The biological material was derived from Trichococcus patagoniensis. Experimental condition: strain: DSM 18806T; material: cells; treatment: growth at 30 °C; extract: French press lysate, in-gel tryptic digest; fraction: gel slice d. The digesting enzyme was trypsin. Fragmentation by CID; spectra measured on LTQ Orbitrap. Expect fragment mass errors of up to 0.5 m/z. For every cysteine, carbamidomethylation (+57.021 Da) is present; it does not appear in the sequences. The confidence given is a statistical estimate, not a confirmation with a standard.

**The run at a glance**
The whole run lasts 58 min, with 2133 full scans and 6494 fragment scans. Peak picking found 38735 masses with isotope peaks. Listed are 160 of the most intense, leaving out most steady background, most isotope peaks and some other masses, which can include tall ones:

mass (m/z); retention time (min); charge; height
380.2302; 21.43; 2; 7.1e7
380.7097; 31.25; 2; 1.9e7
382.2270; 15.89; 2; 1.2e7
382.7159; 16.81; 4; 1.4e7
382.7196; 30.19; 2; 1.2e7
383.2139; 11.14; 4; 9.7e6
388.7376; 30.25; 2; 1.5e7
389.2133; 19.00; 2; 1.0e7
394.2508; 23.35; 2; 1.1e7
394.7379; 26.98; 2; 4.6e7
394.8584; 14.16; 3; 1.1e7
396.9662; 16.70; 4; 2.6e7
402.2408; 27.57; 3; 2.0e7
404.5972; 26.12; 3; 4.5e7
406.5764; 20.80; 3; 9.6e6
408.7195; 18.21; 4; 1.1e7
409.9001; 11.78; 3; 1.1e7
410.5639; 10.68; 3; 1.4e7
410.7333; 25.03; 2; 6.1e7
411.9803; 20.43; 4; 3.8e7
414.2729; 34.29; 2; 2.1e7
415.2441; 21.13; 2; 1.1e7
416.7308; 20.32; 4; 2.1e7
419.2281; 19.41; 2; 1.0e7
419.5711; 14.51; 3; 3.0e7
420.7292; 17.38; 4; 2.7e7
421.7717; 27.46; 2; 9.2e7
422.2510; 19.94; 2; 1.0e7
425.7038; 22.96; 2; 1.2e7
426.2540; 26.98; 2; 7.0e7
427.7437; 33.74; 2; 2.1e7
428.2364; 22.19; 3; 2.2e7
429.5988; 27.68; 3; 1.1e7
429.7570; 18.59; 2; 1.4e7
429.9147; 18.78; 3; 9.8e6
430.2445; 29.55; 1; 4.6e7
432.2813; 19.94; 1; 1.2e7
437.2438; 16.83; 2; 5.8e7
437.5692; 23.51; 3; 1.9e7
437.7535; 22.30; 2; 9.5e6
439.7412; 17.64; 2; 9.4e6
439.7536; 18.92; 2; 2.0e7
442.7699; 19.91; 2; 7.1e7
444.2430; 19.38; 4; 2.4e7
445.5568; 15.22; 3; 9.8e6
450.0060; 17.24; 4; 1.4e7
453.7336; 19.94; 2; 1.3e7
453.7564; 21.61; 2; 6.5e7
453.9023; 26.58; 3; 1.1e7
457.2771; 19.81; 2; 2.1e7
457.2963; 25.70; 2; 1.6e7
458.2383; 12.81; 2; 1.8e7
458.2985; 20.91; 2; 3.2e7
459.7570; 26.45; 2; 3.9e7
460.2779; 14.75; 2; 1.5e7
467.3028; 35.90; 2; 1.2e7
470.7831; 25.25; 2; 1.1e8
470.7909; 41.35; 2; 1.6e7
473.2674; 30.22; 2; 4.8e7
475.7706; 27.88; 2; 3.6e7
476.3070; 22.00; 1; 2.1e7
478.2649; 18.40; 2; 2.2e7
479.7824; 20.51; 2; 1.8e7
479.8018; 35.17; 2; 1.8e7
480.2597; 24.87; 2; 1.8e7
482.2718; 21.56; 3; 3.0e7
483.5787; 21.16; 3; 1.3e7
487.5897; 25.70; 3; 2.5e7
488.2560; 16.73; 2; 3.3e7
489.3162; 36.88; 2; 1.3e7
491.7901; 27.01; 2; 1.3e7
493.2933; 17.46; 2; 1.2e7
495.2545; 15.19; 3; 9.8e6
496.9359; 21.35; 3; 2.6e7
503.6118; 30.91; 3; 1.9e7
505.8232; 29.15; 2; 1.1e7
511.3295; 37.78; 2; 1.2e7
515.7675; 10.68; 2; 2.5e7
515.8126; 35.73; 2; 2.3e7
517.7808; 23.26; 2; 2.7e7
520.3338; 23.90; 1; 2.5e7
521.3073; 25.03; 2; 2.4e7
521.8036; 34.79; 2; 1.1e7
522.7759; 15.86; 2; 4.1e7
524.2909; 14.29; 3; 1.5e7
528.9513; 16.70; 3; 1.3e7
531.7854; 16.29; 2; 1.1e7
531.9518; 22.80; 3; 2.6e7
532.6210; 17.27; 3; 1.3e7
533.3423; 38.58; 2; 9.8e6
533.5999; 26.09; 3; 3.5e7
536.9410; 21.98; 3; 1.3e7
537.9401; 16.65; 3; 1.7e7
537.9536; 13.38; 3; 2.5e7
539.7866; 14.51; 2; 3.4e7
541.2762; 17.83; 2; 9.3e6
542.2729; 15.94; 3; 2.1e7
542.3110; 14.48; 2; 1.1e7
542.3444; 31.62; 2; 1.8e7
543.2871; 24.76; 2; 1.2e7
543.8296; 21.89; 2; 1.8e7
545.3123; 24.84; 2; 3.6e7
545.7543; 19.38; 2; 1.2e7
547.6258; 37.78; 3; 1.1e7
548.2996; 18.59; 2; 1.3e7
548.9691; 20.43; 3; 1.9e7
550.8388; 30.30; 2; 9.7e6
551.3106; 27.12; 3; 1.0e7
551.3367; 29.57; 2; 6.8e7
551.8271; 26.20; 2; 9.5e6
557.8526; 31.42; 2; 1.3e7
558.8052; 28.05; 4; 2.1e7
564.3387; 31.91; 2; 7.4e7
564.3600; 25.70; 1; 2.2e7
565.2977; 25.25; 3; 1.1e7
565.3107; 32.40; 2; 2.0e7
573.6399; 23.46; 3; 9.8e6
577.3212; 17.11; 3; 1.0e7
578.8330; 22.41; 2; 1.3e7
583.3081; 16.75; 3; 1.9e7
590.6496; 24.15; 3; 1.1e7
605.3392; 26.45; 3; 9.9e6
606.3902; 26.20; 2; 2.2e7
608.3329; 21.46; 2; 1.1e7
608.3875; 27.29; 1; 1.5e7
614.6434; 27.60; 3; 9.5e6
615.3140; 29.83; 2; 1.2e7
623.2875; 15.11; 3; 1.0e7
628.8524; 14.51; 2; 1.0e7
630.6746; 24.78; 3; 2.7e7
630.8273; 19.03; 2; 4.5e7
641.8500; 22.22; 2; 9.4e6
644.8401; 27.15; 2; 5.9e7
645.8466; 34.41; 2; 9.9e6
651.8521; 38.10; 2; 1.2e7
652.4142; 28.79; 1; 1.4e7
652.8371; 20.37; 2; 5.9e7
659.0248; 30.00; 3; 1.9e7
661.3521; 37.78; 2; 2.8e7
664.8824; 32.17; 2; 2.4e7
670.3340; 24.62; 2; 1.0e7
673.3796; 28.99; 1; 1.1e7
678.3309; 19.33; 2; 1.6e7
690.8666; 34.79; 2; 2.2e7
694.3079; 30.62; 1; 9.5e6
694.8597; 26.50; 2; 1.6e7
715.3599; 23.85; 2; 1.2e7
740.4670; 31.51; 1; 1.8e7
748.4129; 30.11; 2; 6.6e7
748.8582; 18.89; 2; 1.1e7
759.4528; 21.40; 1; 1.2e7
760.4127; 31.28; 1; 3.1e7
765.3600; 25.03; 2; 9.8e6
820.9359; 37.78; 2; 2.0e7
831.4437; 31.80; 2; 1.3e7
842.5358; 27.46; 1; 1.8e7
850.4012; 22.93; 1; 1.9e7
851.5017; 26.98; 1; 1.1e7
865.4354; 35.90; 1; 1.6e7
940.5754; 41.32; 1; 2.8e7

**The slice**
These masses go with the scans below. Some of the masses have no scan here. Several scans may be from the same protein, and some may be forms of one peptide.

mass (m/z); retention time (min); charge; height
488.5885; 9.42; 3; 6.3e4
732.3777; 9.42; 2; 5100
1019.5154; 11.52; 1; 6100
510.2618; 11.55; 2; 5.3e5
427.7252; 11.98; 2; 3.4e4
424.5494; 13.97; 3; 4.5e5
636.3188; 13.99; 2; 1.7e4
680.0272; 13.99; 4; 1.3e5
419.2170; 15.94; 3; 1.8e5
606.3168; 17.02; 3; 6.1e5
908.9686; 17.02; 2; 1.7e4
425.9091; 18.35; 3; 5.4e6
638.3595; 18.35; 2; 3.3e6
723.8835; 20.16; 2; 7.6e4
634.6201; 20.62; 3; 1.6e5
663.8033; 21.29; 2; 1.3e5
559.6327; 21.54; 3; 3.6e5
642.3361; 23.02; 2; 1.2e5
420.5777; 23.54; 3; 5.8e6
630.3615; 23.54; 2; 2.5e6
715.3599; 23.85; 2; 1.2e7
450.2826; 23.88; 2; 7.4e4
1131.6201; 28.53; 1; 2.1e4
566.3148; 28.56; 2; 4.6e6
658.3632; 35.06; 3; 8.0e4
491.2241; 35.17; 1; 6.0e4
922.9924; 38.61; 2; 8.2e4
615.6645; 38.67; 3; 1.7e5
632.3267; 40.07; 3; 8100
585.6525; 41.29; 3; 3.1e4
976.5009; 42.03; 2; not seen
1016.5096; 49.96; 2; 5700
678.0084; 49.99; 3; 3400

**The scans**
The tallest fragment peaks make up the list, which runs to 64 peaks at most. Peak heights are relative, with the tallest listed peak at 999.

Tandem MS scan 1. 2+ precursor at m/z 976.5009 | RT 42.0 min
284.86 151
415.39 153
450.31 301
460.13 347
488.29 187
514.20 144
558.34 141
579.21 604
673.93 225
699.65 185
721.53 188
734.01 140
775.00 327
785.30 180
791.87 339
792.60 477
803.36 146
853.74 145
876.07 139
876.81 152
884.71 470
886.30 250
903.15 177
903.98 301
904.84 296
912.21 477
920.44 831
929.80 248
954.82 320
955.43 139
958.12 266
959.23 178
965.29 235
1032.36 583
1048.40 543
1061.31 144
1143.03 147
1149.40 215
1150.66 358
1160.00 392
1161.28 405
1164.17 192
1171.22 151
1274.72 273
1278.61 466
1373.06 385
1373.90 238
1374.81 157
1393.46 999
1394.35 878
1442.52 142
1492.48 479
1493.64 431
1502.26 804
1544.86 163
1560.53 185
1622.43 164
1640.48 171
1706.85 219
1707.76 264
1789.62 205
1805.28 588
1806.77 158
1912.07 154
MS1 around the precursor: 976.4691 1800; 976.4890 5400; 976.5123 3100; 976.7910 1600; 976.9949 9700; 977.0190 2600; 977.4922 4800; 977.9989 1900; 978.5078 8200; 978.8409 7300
ID: ALGAFVDETQQNVEGFVK
Match probability: 99%
Also possible: n/a
Source protein: Argininosuccinate synthase (argG, A0A2T5IMJ8)
Assigned peaks: 450.31 is y(4); 579.21 is y(5); 792.60 is y(7); 920.44 is y(8); 1048.40 is y(9); 1149.40 is y(10); 1278.61 is y(11); 1393.46 is y(12); 1492.48 is y(13); 884.71 is y(16)²⁺; 460.13 is b(5); 803.36 is b(8); 1032.36 is b(10); 1274.72 is b(12); 1706.85 is b(16); 785.30 is b(8)-H2O; 886.30 is b(9)-H2O; 1394.35 is y(12) 13C; 1493.64 is y(13) 13C; 1707.76 is b(16) 13C

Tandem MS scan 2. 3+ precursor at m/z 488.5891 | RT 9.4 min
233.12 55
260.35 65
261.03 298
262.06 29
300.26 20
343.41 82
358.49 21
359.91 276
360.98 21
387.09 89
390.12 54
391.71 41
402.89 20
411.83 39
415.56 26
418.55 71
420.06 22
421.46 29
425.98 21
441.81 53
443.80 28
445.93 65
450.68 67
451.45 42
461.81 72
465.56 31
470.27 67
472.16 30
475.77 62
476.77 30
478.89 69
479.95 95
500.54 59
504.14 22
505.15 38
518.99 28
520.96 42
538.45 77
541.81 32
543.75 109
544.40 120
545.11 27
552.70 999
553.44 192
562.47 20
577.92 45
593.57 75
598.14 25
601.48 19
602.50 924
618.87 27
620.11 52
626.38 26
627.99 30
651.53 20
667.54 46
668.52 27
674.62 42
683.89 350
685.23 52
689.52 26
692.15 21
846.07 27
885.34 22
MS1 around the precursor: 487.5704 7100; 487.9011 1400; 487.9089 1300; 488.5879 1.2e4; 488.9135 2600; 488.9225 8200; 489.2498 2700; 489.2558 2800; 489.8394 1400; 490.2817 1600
ID: PYVPGQHGPNNRK
Match probability: 90%
Also possible: n/a
Assigned peaks: 343.41 is y(6)²⁺; 552.70 is y(10)²⁺; 602.50 is y(11)²⁺; 683.89 is y(12)²⁺; 261.03 is b(2); 359.91 is b(3); 233.12 is a(2); 360.98 is b(3) 13C

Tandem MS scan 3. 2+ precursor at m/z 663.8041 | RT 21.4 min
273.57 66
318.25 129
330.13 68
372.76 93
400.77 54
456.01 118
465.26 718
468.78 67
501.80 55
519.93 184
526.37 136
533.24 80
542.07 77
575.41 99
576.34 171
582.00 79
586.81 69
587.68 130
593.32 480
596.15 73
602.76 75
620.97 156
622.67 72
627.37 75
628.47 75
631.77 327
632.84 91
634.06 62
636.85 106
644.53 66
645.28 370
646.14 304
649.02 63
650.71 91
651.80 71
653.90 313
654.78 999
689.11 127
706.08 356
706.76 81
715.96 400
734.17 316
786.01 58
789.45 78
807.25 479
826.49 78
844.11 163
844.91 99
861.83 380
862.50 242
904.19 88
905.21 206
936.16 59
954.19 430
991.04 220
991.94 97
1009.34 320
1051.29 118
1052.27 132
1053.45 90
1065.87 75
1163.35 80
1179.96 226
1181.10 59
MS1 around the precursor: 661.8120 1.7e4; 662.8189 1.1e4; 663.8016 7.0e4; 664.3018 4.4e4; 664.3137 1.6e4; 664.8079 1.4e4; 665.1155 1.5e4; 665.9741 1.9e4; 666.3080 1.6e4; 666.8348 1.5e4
ID: AGDEM[Oxidation]TLQFGNK
Match probability: 99%
Also possible: n/a
Source protein: RQC P-site tRNA stabilizing factor (rqcP, A0A2T5IPB3)
Assigned peaks: 318.25 is y(3); 465.26 is y(4); 593.32 is y(5); 706.08 is y(6); 807.25 is y(7); 954.19 is y(8); 542.07 is y(9)²⁺; 372.76 is b(4); 519.93 is b(5); 620.97 is b(6); 734.17 is b(7); 1009.34 is b(9); 789.45 is y(7)-H2O; 533.24 is y(9)-H2O²⁺; 844.11 is b(8)-H2O; 1163.35 is b(11)-NH3; 654.78 is p-H2O²⁺; 844.91 is b(8)-H2O 13C

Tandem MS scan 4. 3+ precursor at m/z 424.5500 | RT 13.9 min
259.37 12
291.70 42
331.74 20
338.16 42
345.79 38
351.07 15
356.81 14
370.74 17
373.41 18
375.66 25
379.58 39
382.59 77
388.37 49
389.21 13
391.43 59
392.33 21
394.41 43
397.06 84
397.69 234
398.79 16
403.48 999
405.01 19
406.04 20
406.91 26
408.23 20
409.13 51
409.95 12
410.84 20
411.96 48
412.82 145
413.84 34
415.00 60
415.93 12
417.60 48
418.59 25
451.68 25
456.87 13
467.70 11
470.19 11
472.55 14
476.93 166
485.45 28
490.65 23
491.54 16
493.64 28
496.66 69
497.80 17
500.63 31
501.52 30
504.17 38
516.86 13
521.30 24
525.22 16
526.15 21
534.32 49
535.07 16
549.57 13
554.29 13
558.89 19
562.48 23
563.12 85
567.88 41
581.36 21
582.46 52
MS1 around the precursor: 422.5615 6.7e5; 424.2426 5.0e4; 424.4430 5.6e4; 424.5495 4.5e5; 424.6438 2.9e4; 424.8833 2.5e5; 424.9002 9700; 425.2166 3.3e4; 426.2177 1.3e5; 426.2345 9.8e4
ID: M[Oxidation]GSKRNPFYR
Match probability: 98%
Also possible: n/a
Source protein: Small ribosomal subunit protein bS16 (rpsP, A0A2T5IAE5)
Assigned peaks: 338.16 is y(2); 563.12 is y(9)²⁺

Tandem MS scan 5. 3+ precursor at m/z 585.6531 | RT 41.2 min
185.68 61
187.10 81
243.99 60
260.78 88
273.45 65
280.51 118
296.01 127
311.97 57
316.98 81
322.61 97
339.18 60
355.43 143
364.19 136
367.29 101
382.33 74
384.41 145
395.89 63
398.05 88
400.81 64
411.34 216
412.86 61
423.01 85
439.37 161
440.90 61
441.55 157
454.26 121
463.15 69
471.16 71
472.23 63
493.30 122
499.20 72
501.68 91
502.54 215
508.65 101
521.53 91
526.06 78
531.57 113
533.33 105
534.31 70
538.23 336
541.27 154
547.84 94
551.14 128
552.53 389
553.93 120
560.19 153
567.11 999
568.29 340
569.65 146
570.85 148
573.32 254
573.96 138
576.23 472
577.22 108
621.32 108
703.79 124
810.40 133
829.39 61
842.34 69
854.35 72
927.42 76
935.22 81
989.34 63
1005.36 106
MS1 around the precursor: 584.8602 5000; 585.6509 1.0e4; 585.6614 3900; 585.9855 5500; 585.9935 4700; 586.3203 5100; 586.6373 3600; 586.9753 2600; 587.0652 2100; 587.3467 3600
ID: not identified

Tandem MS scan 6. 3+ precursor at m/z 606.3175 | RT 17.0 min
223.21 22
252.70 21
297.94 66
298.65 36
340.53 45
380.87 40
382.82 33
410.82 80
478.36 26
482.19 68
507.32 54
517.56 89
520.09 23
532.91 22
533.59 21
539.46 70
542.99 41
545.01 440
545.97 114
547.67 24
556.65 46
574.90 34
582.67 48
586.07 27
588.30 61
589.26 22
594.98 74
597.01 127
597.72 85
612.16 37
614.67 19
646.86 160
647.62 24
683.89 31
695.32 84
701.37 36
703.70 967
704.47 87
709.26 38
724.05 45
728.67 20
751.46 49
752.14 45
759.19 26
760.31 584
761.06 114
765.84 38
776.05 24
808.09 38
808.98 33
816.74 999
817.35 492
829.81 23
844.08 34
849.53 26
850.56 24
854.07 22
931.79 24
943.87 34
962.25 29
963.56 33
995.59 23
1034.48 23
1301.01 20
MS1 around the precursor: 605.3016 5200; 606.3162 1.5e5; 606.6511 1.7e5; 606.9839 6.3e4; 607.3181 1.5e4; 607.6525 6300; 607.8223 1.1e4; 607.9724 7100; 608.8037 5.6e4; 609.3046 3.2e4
ID: AILINSGNANACTGKQGK
Match probability: 99%
Also possible: n/a
Source protein: Arginine biosynthesis bifunctional protein ArgJ (argJ, A0A2T5IIL9)
Assigned peaks: 482.19 is y(9)²⁺; 1034.48 is y(10); 517.56 is y(10)²⁺; 646.86 is y(13)²⁺; 703.70 is y(14)²⁺; 760.31 is y(15)²⁺; 816.74 is y(16)²⁺; 545.01 is y(16)³⁺; 297.94 is b(3); 612.16 is b(6); 520.09 is b(11)²⁺

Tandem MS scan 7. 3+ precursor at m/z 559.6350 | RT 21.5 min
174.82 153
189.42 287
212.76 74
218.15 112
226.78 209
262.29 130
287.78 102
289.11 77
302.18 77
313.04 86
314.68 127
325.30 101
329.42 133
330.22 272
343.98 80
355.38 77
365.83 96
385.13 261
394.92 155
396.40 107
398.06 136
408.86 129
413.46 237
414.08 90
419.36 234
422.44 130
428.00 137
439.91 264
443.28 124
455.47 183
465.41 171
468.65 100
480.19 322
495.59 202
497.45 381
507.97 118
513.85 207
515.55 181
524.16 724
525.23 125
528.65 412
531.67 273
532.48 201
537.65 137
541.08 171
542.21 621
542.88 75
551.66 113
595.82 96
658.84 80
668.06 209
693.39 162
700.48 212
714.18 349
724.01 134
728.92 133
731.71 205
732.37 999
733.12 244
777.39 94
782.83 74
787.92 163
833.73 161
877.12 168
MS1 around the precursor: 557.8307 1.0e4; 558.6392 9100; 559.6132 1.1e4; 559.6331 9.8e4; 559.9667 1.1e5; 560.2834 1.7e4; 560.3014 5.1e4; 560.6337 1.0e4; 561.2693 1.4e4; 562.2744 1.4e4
ID: none found

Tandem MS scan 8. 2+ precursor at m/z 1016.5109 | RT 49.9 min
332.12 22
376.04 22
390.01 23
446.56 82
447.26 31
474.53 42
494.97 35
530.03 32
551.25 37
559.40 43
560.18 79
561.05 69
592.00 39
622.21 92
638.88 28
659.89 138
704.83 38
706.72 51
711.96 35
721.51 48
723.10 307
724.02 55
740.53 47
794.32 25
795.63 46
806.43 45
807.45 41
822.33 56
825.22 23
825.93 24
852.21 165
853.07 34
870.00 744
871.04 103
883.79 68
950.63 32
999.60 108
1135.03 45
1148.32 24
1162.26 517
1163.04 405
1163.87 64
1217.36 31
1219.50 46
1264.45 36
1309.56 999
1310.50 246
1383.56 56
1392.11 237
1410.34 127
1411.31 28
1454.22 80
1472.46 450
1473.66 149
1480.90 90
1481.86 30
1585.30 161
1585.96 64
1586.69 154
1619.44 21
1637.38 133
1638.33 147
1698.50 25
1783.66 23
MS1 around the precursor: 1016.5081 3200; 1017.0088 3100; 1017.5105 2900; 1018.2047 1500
ID: DM[Oxidation]ALLYFPDGATVAGVFTK
Match probability: 99%
Also possible: n/a
Source protein: Arginine biosynthesis bifunctional protein ArgJ (argJ, A0A2T5IIL9)
Assigned peaks: 551.25 is y(5); 622.21 is y(6); 822.33 is y(8); 447.26 is y(9)²⁺; 1162.26 is y(12); 1309.56 is y(13); 1472.46 is y(14); 1698.50 is y(16); 560.18 is b(5); 723.10 is b(6); 870.00 is b(7); 1410.34 is b(13); 1637.38 is b(16); 852.21 is b(7)-H2O; 1619.44 is b(16)-H2O; 724.02 is b(6) 13C; 853.07 is b(7)-H2O 13C; 871.04 is b(7) 13C; 1310.50 is y(13) 13C; 1411.31 is b(13) 13C; 1473.66 is y(14) 13C; 1638.33 is b(16) 13C

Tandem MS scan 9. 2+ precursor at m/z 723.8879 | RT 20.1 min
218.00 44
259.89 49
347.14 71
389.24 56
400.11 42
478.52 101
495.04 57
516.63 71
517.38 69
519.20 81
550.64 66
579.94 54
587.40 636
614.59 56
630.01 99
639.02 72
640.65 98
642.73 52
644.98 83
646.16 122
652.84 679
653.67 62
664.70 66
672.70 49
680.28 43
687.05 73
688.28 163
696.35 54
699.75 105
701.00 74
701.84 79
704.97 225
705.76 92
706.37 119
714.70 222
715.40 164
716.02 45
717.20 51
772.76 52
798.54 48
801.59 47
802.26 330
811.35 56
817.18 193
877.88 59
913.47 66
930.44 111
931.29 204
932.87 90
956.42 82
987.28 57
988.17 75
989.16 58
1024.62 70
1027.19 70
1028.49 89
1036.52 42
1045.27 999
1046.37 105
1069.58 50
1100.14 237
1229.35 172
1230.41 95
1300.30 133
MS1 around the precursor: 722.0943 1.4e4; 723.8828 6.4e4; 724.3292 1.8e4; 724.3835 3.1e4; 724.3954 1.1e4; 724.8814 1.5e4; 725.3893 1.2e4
ID: AAMKNETALGLEAK
Match probability: 99%
Also possible: n/a
Source protein: Adenylate kinase (adk, A0A2T5IP74)
Assigned peaks: 218.00 is y(2); 630.01 is y(6); 802.26 is y(8); 931.29 is y(9); 1045.27 is y(10); 587.40 is y(11)²⁺; 652.84 is y(12)²⁺; 688.28 is y(13)²⁺; 644.98 is b(6); 817.18 is b(8); 987.28 is b(10); 1229.35 is b(12); 1300.30 is b(13); 714.70 is p-H2O²⁺; 715.40 is p-NH3²⁺; 1046.37 is y(10) 13C; 1230.41 is b(12) 13C

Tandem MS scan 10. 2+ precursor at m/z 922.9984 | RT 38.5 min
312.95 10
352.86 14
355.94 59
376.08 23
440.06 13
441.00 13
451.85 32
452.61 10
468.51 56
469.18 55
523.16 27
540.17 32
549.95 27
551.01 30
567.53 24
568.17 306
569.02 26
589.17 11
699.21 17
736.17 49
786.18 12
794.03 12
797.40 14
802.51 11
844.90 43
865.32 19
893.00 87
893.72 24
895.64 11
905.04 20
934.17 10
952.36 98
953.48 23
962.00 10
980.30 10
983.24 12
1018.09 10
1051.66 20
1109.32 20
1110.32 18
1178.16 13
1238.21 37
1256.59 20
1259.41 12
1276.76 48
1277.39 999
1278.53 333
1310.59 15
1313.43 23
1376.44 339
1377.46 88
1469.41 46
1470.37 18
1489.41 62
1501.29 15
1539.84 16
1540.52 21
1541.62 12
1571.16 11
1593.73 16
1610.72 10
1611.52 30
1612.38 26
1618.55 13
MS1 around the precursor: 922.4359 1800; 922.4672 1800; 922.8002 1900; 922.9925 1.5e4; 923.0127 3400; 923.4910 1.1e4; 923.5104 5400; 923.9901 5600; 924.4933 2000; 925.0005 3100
ID: GVQAIVPEVSEFGGVAASK
Match probability: 99%
Also possible: n/a
Source protein: Arginine biosynthesis bifunctional protein ArgJ (argJ, A0A2T5IIL9)
Assigned peaks: 376.08 is y(4); 736.17 is y(8); 952.36 is y(10); 1277.39 is y(13); 1376.44 is y(14); 1489.41 is y(15); 844.90 is y(17)²⁺; 355.94 is b(4); 469.18 is b(5); 568.17 is b(6); 1256.59 is b(12); 1313.43 is b(13); 1469.41 is b(15); 1540.52 is b(16); 1611.52 is b(17); 451.85 is b(5)-NH3; 549.95 is b(6)-H2O; 551.01 is b(6)-NH3; 1238.21 is b(12)-H2O; 540.17 is a(6); 569.02 is b(6) 13C; 953.48 is y(10) 13C; 1278.53 is y(13) 13C; 1377.46 is y(14) 13C; 1470.37 is b(15) 13C; 1541.62 is b(16) 13C; 1612.38 is b(17) 13C

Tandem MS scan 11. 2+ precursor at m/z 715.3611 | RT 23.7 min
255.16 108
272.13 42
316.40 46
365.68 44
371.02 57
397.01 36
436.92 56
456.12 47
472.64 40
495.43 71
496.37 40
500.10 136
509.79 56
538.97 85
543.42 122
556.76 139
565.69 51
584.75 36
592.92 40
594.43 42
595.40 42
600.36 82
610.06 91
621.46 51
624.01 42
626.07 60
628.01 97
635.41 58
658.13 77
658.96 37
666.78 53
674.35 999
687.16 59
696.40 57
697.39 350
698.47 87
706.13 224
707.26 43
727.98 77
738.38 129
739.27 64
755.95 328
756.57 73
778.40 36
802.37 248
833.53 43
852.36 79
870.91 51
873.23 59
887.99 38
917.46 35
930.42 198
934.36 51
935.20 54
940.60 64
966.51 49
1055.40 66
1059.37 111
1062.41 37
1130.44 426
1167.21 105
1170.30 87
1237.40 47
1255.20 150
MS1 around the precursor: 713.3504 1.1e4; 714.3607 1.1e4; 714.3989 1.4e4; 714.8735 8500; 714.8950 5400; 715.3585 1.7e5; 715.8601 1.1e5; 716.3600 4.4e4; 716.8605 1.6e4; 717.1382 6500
ID: WLAEGAQPSDTVR
Match probability: 98%
Also possible: n/a
Source protein: Small ribosomal subunit protein bS16 (rpsP, A0A2T5IAE5)
Assigned peaks: 674.35 is y(6); 802.37 is y(7); 873.23 is y(8); 930.42 is y(9); 1059.37 is y(10); 1130.44 is y(11); 565.69 is y(11)²⁺; 371.02 is b(3); 500.10 is b(4); 628.01 is b(6); 755.95 is b(7); 1055.40 is b(10); 538.97 is b(5)-H2O; 610.06 is b(6)-H2O; 738.38 is b(7)-H2O; 1237.40 is b(12)-H2O; 272.13 is a(2); 706.13 is p-H2O²⁺

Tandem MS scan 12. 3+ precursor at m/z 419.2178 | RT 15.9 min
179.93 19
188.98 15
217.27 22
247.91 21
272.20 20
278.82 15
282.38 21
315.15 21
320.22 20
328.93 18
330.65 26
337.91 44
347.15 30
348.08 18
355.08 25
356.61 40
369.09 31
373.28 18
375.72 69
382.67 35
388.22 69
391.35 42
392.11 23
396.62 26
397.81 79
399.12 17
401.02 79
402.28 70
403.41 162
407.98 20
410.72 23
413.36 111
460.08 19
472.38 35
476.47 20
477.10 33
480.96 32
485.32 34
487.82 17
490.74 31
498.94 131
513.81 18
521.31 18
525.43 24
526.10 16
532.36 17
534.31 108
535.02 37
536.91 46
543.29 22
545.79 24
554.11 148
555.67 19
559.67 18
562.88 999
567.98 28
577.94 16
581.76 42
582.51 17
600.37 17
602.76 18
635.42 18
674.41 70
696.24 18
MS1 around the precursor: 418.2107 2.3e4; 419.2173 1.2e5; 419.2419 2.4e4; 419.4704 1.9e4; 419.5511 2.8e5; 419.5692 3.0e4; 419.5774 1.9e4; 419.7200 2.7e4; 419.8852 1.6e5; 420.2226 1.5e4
ID: MGSKRNPFYR
Match probability: 99%
Also possible: n/a
Source protein: Small ribosomal subunit protein bS16 (rpsP, A0A2T5IAE5)
Assigned peaks: 485.32 is y(3); 534.31 is y(8)²⁺; 562.88 is y(9)²⁺; 674.41 is b(6); 554.11 is y(9)-H2O²⁺; 413.36 is p-H2O³⁺

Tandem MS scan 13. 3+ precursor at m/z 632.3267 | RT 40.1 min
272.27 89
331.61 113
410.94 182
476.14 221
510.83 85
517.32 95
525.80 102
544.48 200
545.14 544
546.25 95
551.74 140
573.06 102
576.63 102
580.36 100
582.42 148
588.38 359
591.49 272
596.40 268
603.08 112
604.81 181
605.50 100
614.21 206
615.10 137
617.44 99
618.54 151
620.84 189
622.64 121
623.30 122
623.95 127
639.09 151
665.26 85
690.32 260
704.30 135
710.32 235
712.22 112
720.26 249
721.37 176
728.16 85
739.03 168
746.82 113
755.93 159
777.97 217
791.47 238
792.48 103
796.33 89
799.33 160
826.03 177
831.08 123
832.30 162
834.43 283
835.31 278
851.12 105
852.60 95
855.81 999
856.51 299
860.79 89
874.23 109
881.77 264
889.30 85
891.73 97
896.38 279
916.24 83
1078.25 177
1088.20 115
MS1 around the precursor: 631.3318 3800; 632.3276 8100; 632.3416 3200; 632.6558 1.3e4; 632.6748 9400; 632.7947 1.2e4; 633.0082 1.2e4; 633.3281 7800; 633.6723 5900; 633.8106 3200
ID: LAESDTEKGFLLDGFPR
Match probability: 99%
Also possible: n/a
Source protein: Adenylate kinase (adk, A0A2T5IP74)
Assigned peaks: 272.27 is y(2); 476.14 is y(4); 704.30 is y(6); 690.32 is y(12)²⁺; 791.47 is y(14)²⁺; 855.81 is y(15)²⁺; 874.23 is b(8); 596.40 is b(11)²⁺; 710.32 is b(13)²⁺; 860.79 is b(16)²⁺; 799.33 is y(7)-H2O; 739.03 is b(14)²⁺ or y(13)-H2O²⁺

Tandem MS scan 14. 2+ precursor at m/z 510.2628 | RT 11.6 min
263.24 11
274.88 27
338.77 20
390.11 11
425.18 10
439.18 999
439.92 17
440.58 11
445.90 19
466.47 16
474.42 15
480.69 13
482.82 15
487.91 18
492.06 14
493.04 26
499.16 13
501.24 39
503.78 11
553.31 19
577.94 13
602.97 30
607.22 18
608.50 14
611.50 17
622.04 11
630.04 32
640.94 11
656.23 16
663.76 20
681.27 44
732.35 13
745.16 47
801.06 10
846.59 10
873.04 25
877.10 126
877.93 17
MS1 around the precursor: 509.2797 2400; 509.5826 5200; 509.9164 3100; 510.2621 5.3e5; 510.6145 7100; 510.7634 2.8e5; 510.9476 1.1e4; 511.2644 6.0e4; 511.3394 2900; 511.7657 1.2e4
ID: AAPVQYDQK
Match probability: 99%
Also possible: n/a
Source protein: Arginine biosynthesis bifunctional protein ArgJ (argJ, A0A2T5IIL9)
Assigned peaks: 274.88 is y(2); 681.27 is y(5); 877.10 is y(7); 439.18 is y(7)²⁺; 338.77 is b(4); 630.04 is b(6); 745.16 is b(7); 873.04 is b(8); 501.24 is p-H2O²⁺; 877.93 is y(7) 13C

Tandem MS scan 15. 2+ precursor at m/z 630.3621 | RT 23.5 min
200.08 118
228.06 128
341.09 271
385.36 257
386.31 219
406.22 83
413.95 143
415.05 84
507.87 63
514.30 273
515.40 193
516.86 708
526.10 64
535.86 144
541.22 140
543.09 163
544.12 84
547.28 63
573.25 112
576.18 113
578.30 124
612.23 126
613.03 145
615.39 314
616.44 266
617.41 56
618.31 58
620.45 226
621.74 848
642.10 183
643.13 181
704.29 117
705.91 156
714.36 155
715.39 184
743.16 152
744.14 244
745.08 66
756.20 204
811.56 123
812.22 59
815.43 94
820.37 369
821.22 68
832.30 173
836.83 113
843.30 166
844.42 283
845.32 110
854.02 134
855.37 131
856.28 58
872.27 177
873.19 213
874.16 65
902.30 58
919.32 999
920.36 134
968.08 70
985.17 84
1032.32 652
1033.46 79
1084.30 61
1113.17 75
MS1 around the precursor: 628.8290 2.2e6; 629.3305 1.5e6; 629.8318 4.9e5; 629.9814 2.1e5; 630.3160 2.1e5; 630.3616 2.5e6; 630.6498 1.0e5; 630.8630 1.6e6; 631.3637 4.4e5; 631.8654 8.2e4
ID: NLLSQQGIMKK
Match probability: 99%
Also possible: n/a
Source protein: Small ribosomal subunit protein bS16 (rpsP, A0A2T5IAE5)
Assigned peaks: 406.22 is y(3); 576.18 is y(5); 704.29 is y(6); 832.30 is y(7); 919.32 is y(8); 1032.32 is y(9); 516.86 is y(9)²⁺; 573.25 is y(10)²⁺; 228.06 is b(2); 341.09 is b(3); 902.30 is y(8)-NH3; 507.87 is y(9)-H2O²⁺; 200.08 is a(2); 920.36 is y(8) 13C; 1033.46 is y(9) 13C

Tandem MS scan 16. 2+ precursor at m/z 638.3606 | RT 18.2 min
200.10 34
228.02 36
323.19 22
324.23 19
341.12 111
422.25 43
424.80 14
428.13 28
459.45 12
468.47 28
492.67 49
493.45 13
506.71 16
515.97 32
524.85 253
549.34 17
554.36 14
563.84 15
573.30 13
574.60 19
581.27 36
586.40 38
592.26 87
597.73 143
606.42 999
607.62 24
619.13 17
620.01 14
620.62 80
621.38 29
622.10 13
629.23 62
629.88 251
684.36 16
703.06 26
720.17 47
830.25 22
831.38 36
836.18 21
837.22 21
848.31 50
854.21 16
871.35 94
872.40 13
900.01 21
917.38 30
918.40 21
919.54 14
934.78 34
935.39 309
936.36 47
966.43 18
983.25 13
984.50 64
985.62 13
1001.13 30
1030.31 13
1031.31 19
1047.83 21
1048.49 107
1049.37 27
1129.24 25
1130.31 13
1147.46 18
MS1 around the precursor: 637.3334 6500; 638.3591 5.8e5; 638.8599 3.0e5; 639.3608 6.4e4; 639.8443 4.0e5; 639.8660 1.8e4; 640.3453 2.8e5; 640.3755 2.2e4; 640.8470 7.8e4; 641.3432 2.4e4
Against scan 15, the neutral mass is about 16.00 Da heavier. Recurring here: scan 15's b(2) and b(3). Shifted by that mass: that scan's y(3) to 422.25, y(5) to 592.26, y(6) to 720.17, y(7) to 848.31, y(8) to 935.39.
ID: NLLSQQGIM[Oxidation]KK
Match probability: 99%
Also possible: n/a
Source protein: Small ribosomal subunit protein bS16 (rpsP, A0A2T5IAE5)
Assigned peaks: 422.25 is y(3); 592.26 is y(5); 720.17 is y(6); 848.31 is y(7); 935.39 is y(8); 1048.49 is y(9); 524.85 is y(9)²⁺; 581.27 is y(10)²⁺; 228.02 is b(2); 341.12 is b(3); 428.13 is b(4); 831.38 is y(7)-NH3; 917.38 is y(8)-H2O; 323.19 is b(3)-H2O; 984.50 is b(9)-NH3; 200.10 is a(2); 629.23 is p-H2O²⁺; 936.36 is y(8) 13C; 985.62 is b(9)-NH3 13C; 1049.37 is y(9) 13C

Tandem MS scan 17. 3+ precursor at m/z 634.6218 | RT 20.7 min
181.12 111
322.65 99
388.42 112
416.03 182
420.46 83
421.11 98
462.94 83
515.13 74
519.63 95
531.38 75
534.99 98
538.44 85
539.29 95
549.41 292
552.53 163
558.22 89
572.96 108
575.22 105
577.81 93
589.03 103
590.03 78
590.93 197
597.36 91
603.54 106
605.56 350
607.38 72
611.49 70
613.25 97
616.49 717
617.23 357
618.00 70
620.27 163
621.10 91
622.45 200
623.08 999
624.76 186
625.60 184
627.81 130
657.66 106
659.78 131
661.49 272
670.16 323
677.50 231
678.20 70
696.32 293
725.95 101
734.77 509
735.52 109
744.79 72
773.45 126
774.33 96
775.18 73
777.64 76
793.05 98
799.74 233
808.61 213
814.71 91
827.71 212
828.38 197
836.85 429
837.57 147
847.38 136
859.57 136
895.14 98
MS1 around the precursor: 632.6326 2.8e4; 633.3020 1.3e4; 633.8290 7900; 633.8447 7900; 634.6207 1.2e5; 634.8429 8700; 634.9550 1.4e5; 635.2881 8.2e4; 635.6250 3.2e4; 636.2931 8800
ID: DNGFEETKNGNFQM[Oxidation]VR
Match probability: 99%
Also possible: n/a
Source protein: Putative enzyme in amino acid metabolism (C8U37_101173, A0A2T5IR93)
Assigned peaks: 421.11 is y(3); 549.41 is y(4); 696.32 is y(5); 605.56 is y(10)²⁺; 670.16 is y(11)²⁺; 734.77 is y(12)²⁺; 808.61 is y(13)²⁺; 836.85 is y(14)²⁺; 677.50 is b(12)²⁺; 531.38 is y(4)-H2O; 678.20 is y(5)-H2O

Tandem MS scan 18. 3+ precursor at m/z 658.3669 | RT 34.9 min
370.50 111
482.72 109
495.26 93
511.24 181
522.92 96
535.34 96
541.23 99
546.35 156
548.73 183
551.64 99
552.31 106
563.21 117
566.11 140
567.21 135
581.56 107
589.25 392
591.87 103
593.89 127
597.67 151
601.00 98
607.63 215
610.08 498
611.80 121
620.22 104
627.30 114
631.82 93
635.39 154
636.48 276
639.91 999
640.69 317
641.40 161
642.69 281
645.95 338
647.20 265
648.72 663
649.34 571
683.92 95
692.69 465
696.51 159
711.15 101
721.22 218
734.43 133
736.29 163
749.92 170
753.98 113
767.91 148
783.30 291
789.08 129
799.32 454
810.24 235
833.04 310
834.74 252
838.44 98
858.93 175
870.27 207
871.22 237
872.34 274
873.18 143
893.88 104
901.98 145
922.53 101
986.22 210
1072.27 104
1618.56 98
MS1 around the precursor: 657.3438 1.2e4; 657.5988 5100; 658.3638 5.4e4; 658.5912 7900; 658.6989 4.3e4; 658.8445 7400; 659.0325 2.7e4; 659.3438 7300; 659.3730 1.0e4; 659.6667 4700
ID: KGVQAIVPEVSEFGGVAASK
Match probability: 99%
Also possible: n/a
Source protein: Arginine biosynthesis bifunctional protein ArgJ (argJ, A0A2T5IIL9)
Assigned peaks: 589.25 is y(7); 736.29 is y(8); 696.51 is b(7); 922.53 is b(9); 511.24 is b(10)²⁺; 692.69 is b(13)²⁺; 749.92 is b(15)²⁺; 799.32 is b(16)²⁺; 683.92 is b(13)-H2O²⁺

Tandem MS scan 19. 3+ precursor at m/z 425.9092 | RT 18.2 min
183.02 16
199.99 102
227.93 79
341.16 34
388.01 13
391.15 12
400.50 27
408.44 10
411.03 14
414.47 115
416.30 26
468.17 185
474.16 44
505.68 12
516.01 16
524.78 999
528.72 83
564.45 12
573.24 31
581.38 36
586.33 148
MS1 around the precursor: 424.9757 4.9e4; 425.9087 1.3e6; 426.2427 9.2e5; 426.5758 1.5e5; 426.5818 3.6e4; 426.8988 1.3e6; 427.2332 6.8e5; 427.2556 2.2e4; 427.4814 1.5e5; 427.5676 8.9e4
Same neutral mass as scan 16, in a different charge state and at about the same time. The peaks in common include scan 16's b(2), b(3), y(9)²⁺ and y(10)²⁺.
ID: NLLSQQGIM[Oxidation]KK
Match probability: 90%
Also possible: n/a
Source protein: Small ribosomal subunit protein bS16 (rpsP, A0A2T5IAE5)
Assigned peaks: 468.17 is y(8)²⁺; 524.78 is y(9)²⁺; 581.38 is y(10)²⁺; 227.93 is b(2); 341.16 is b(3); 199.99 is a(2)

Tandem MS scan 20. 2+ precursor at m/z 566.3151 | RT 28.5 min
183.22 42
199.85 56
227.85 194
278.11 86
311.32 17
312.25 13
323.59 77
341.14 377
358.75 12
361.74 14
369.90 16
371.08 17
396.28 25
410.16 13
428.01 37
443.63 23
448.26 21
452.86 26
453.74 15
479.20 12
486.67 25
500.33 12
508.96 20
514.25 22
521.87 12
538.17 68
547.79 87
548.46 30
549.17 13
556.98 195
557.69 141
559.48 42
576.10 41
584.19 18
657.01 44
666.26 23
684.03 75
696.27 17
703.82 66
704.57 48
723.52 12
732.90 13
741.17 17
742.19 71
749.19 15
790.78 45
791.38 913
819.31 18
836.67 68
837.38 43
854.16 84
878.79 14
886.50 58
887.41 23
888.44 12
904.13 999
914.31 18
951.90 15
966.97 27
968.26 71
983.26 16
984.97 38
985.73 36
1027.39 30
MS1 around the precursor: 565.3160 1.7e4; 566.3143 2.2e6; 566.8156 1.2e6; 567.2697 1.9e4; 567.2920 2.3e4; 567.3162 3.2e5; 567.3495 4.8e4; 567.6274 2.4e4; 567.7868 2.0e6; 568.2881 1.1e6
Against scan 15, the neutral mass is about 128.09 Da lighter. The peaks in common include that scan's b(2) and b(3). Moved by the same mass: that scan's y(3) to 278.11 (y(2) here), y(6) to 576.10 (y(5) here), y(8) to 791.38 (y(7) here), y(9) to 904.13 (y(8) here).
ID: NLLSQQGIMK
Match probability: 99%
Also possible: n/a
Source protein: Small ribosomal subunit protein bS16 (rpsP, A0A2T5IAE5)
Assigned peaks: 278.11 is y(2); 576.10 is y(5); 791.38 is y(7); 904.13 is y(8); 227.85 is b(2); 341.14 is b(3); 428.01 is b(4); 684.03 is b(6); 854.16 is b(8); 538.17 is b(5)-H2O; 666.26 is b(6)-H2O; 837.38 is b(8)-NH3; 968.26 is b(9)-NH3; 199.85 is a(2); 556.98 is p-H2O²⁺

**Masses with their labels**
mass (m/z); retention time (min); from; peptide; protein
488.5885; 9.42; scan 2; PYVPGQHGPNNRK; -
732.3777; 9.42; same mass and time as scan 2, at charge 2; PYVPGQHGPNNRK; -
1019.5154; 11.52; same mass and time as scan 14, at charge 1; AAPVQYDQK; argJ
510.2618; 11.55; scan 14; AAPVQYDQK; argJ
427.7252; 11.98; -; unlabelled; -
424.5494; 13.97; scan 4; M[Oxidation]GSKRNPFYR; rpsP
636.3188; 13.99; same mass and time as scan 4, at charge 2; M[Oxidation]GSKRNPFYR; rpsP
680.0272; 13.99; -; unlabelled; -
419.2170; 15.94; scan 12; MGSKRNPFYR; rpsP
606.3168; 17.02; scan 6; AILINSGNANACTGKQGK; argJ
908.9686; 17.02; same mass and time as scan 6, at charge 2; AILINSGNANACTGKQGK; argJ
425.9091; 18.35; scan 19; NLLSQQGIM[Oxidation]KK; rpsP
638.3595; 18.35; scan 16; NLLSQQGIM[Oxidation]KK; rpsP
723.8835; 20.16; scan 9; AAMKNETALGLEAK; adk
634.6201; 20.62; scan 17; DNGFEETKNGNFQM[Oxidation]VR; Putative enzyme in amino acid metabolism (A0A2T5IR93)
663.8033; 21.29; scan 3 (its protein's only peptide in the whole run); AGDEM[Oxidation]TLQFGNK; rqcP (rests on one peptide)
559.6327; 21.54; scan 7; unlabelled; -
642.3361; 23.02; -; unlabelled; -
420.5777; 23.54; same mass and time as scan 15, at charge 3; NLLSQQGIMKK; rpsP
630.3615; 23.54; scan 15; NLLSQQGIMKK; rpsP
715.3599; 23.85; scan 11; WLAEGAQPSDTVR; rpsP
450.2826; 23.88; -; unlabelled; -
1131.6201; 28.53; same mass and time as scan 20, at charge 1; NLLSQQGIMK; rpsP
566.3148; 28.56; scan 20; NLLSQQGIMK; rpsP
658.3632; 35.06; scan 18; KGVQAIVPEVSEFGGVAASK; argJ
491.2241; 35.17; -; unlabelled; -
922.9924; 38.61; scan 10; GVQAIVPEVSEFGGVAASK; argJ
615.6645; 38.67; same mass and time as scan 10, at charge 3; GVQAIVPEVSEFGGVAASK; argJ
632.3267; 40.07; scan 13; LAESDTEKGFLLDGFPR; adk
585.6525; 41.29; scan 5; unlabelled; -
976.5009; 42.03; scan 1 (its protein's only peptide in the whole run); ALGAFVDETQQNVEGFVK; argG (rests on one peptide)
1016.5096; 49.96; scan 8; DM[Oxidation]ALLYFPDGATVAGVFTK; argJ
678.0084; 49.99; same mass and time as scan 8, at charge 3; DM[Oxidation]ALLYFPDGATVAGVFTK; argJ

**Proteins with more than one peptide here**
- Scans 4, 11, 12, 15, 16, 19 and 20: 4 peptides of Small ribosomal subunit protein bS16 (rpsP, A0A2T5IAE5). These scans cover residues 10-19 and 59-82 of its 90 residues.
- Scans 6, 8, 10, 14 and 18: 5 peptides of Arginine biosynthesis bifunctional protein ArgJ (argJ, A0A2T5IIL9). These scans cover residues 31-49, 54-62, 72-89 and 129-148 of its 408 residues.
- Scans 9 and 13: 2 peptides of Adenylate kinase (adk, A0A2T5IP74). These scans cover residues 38-51 and 73-89 of its 215 residues.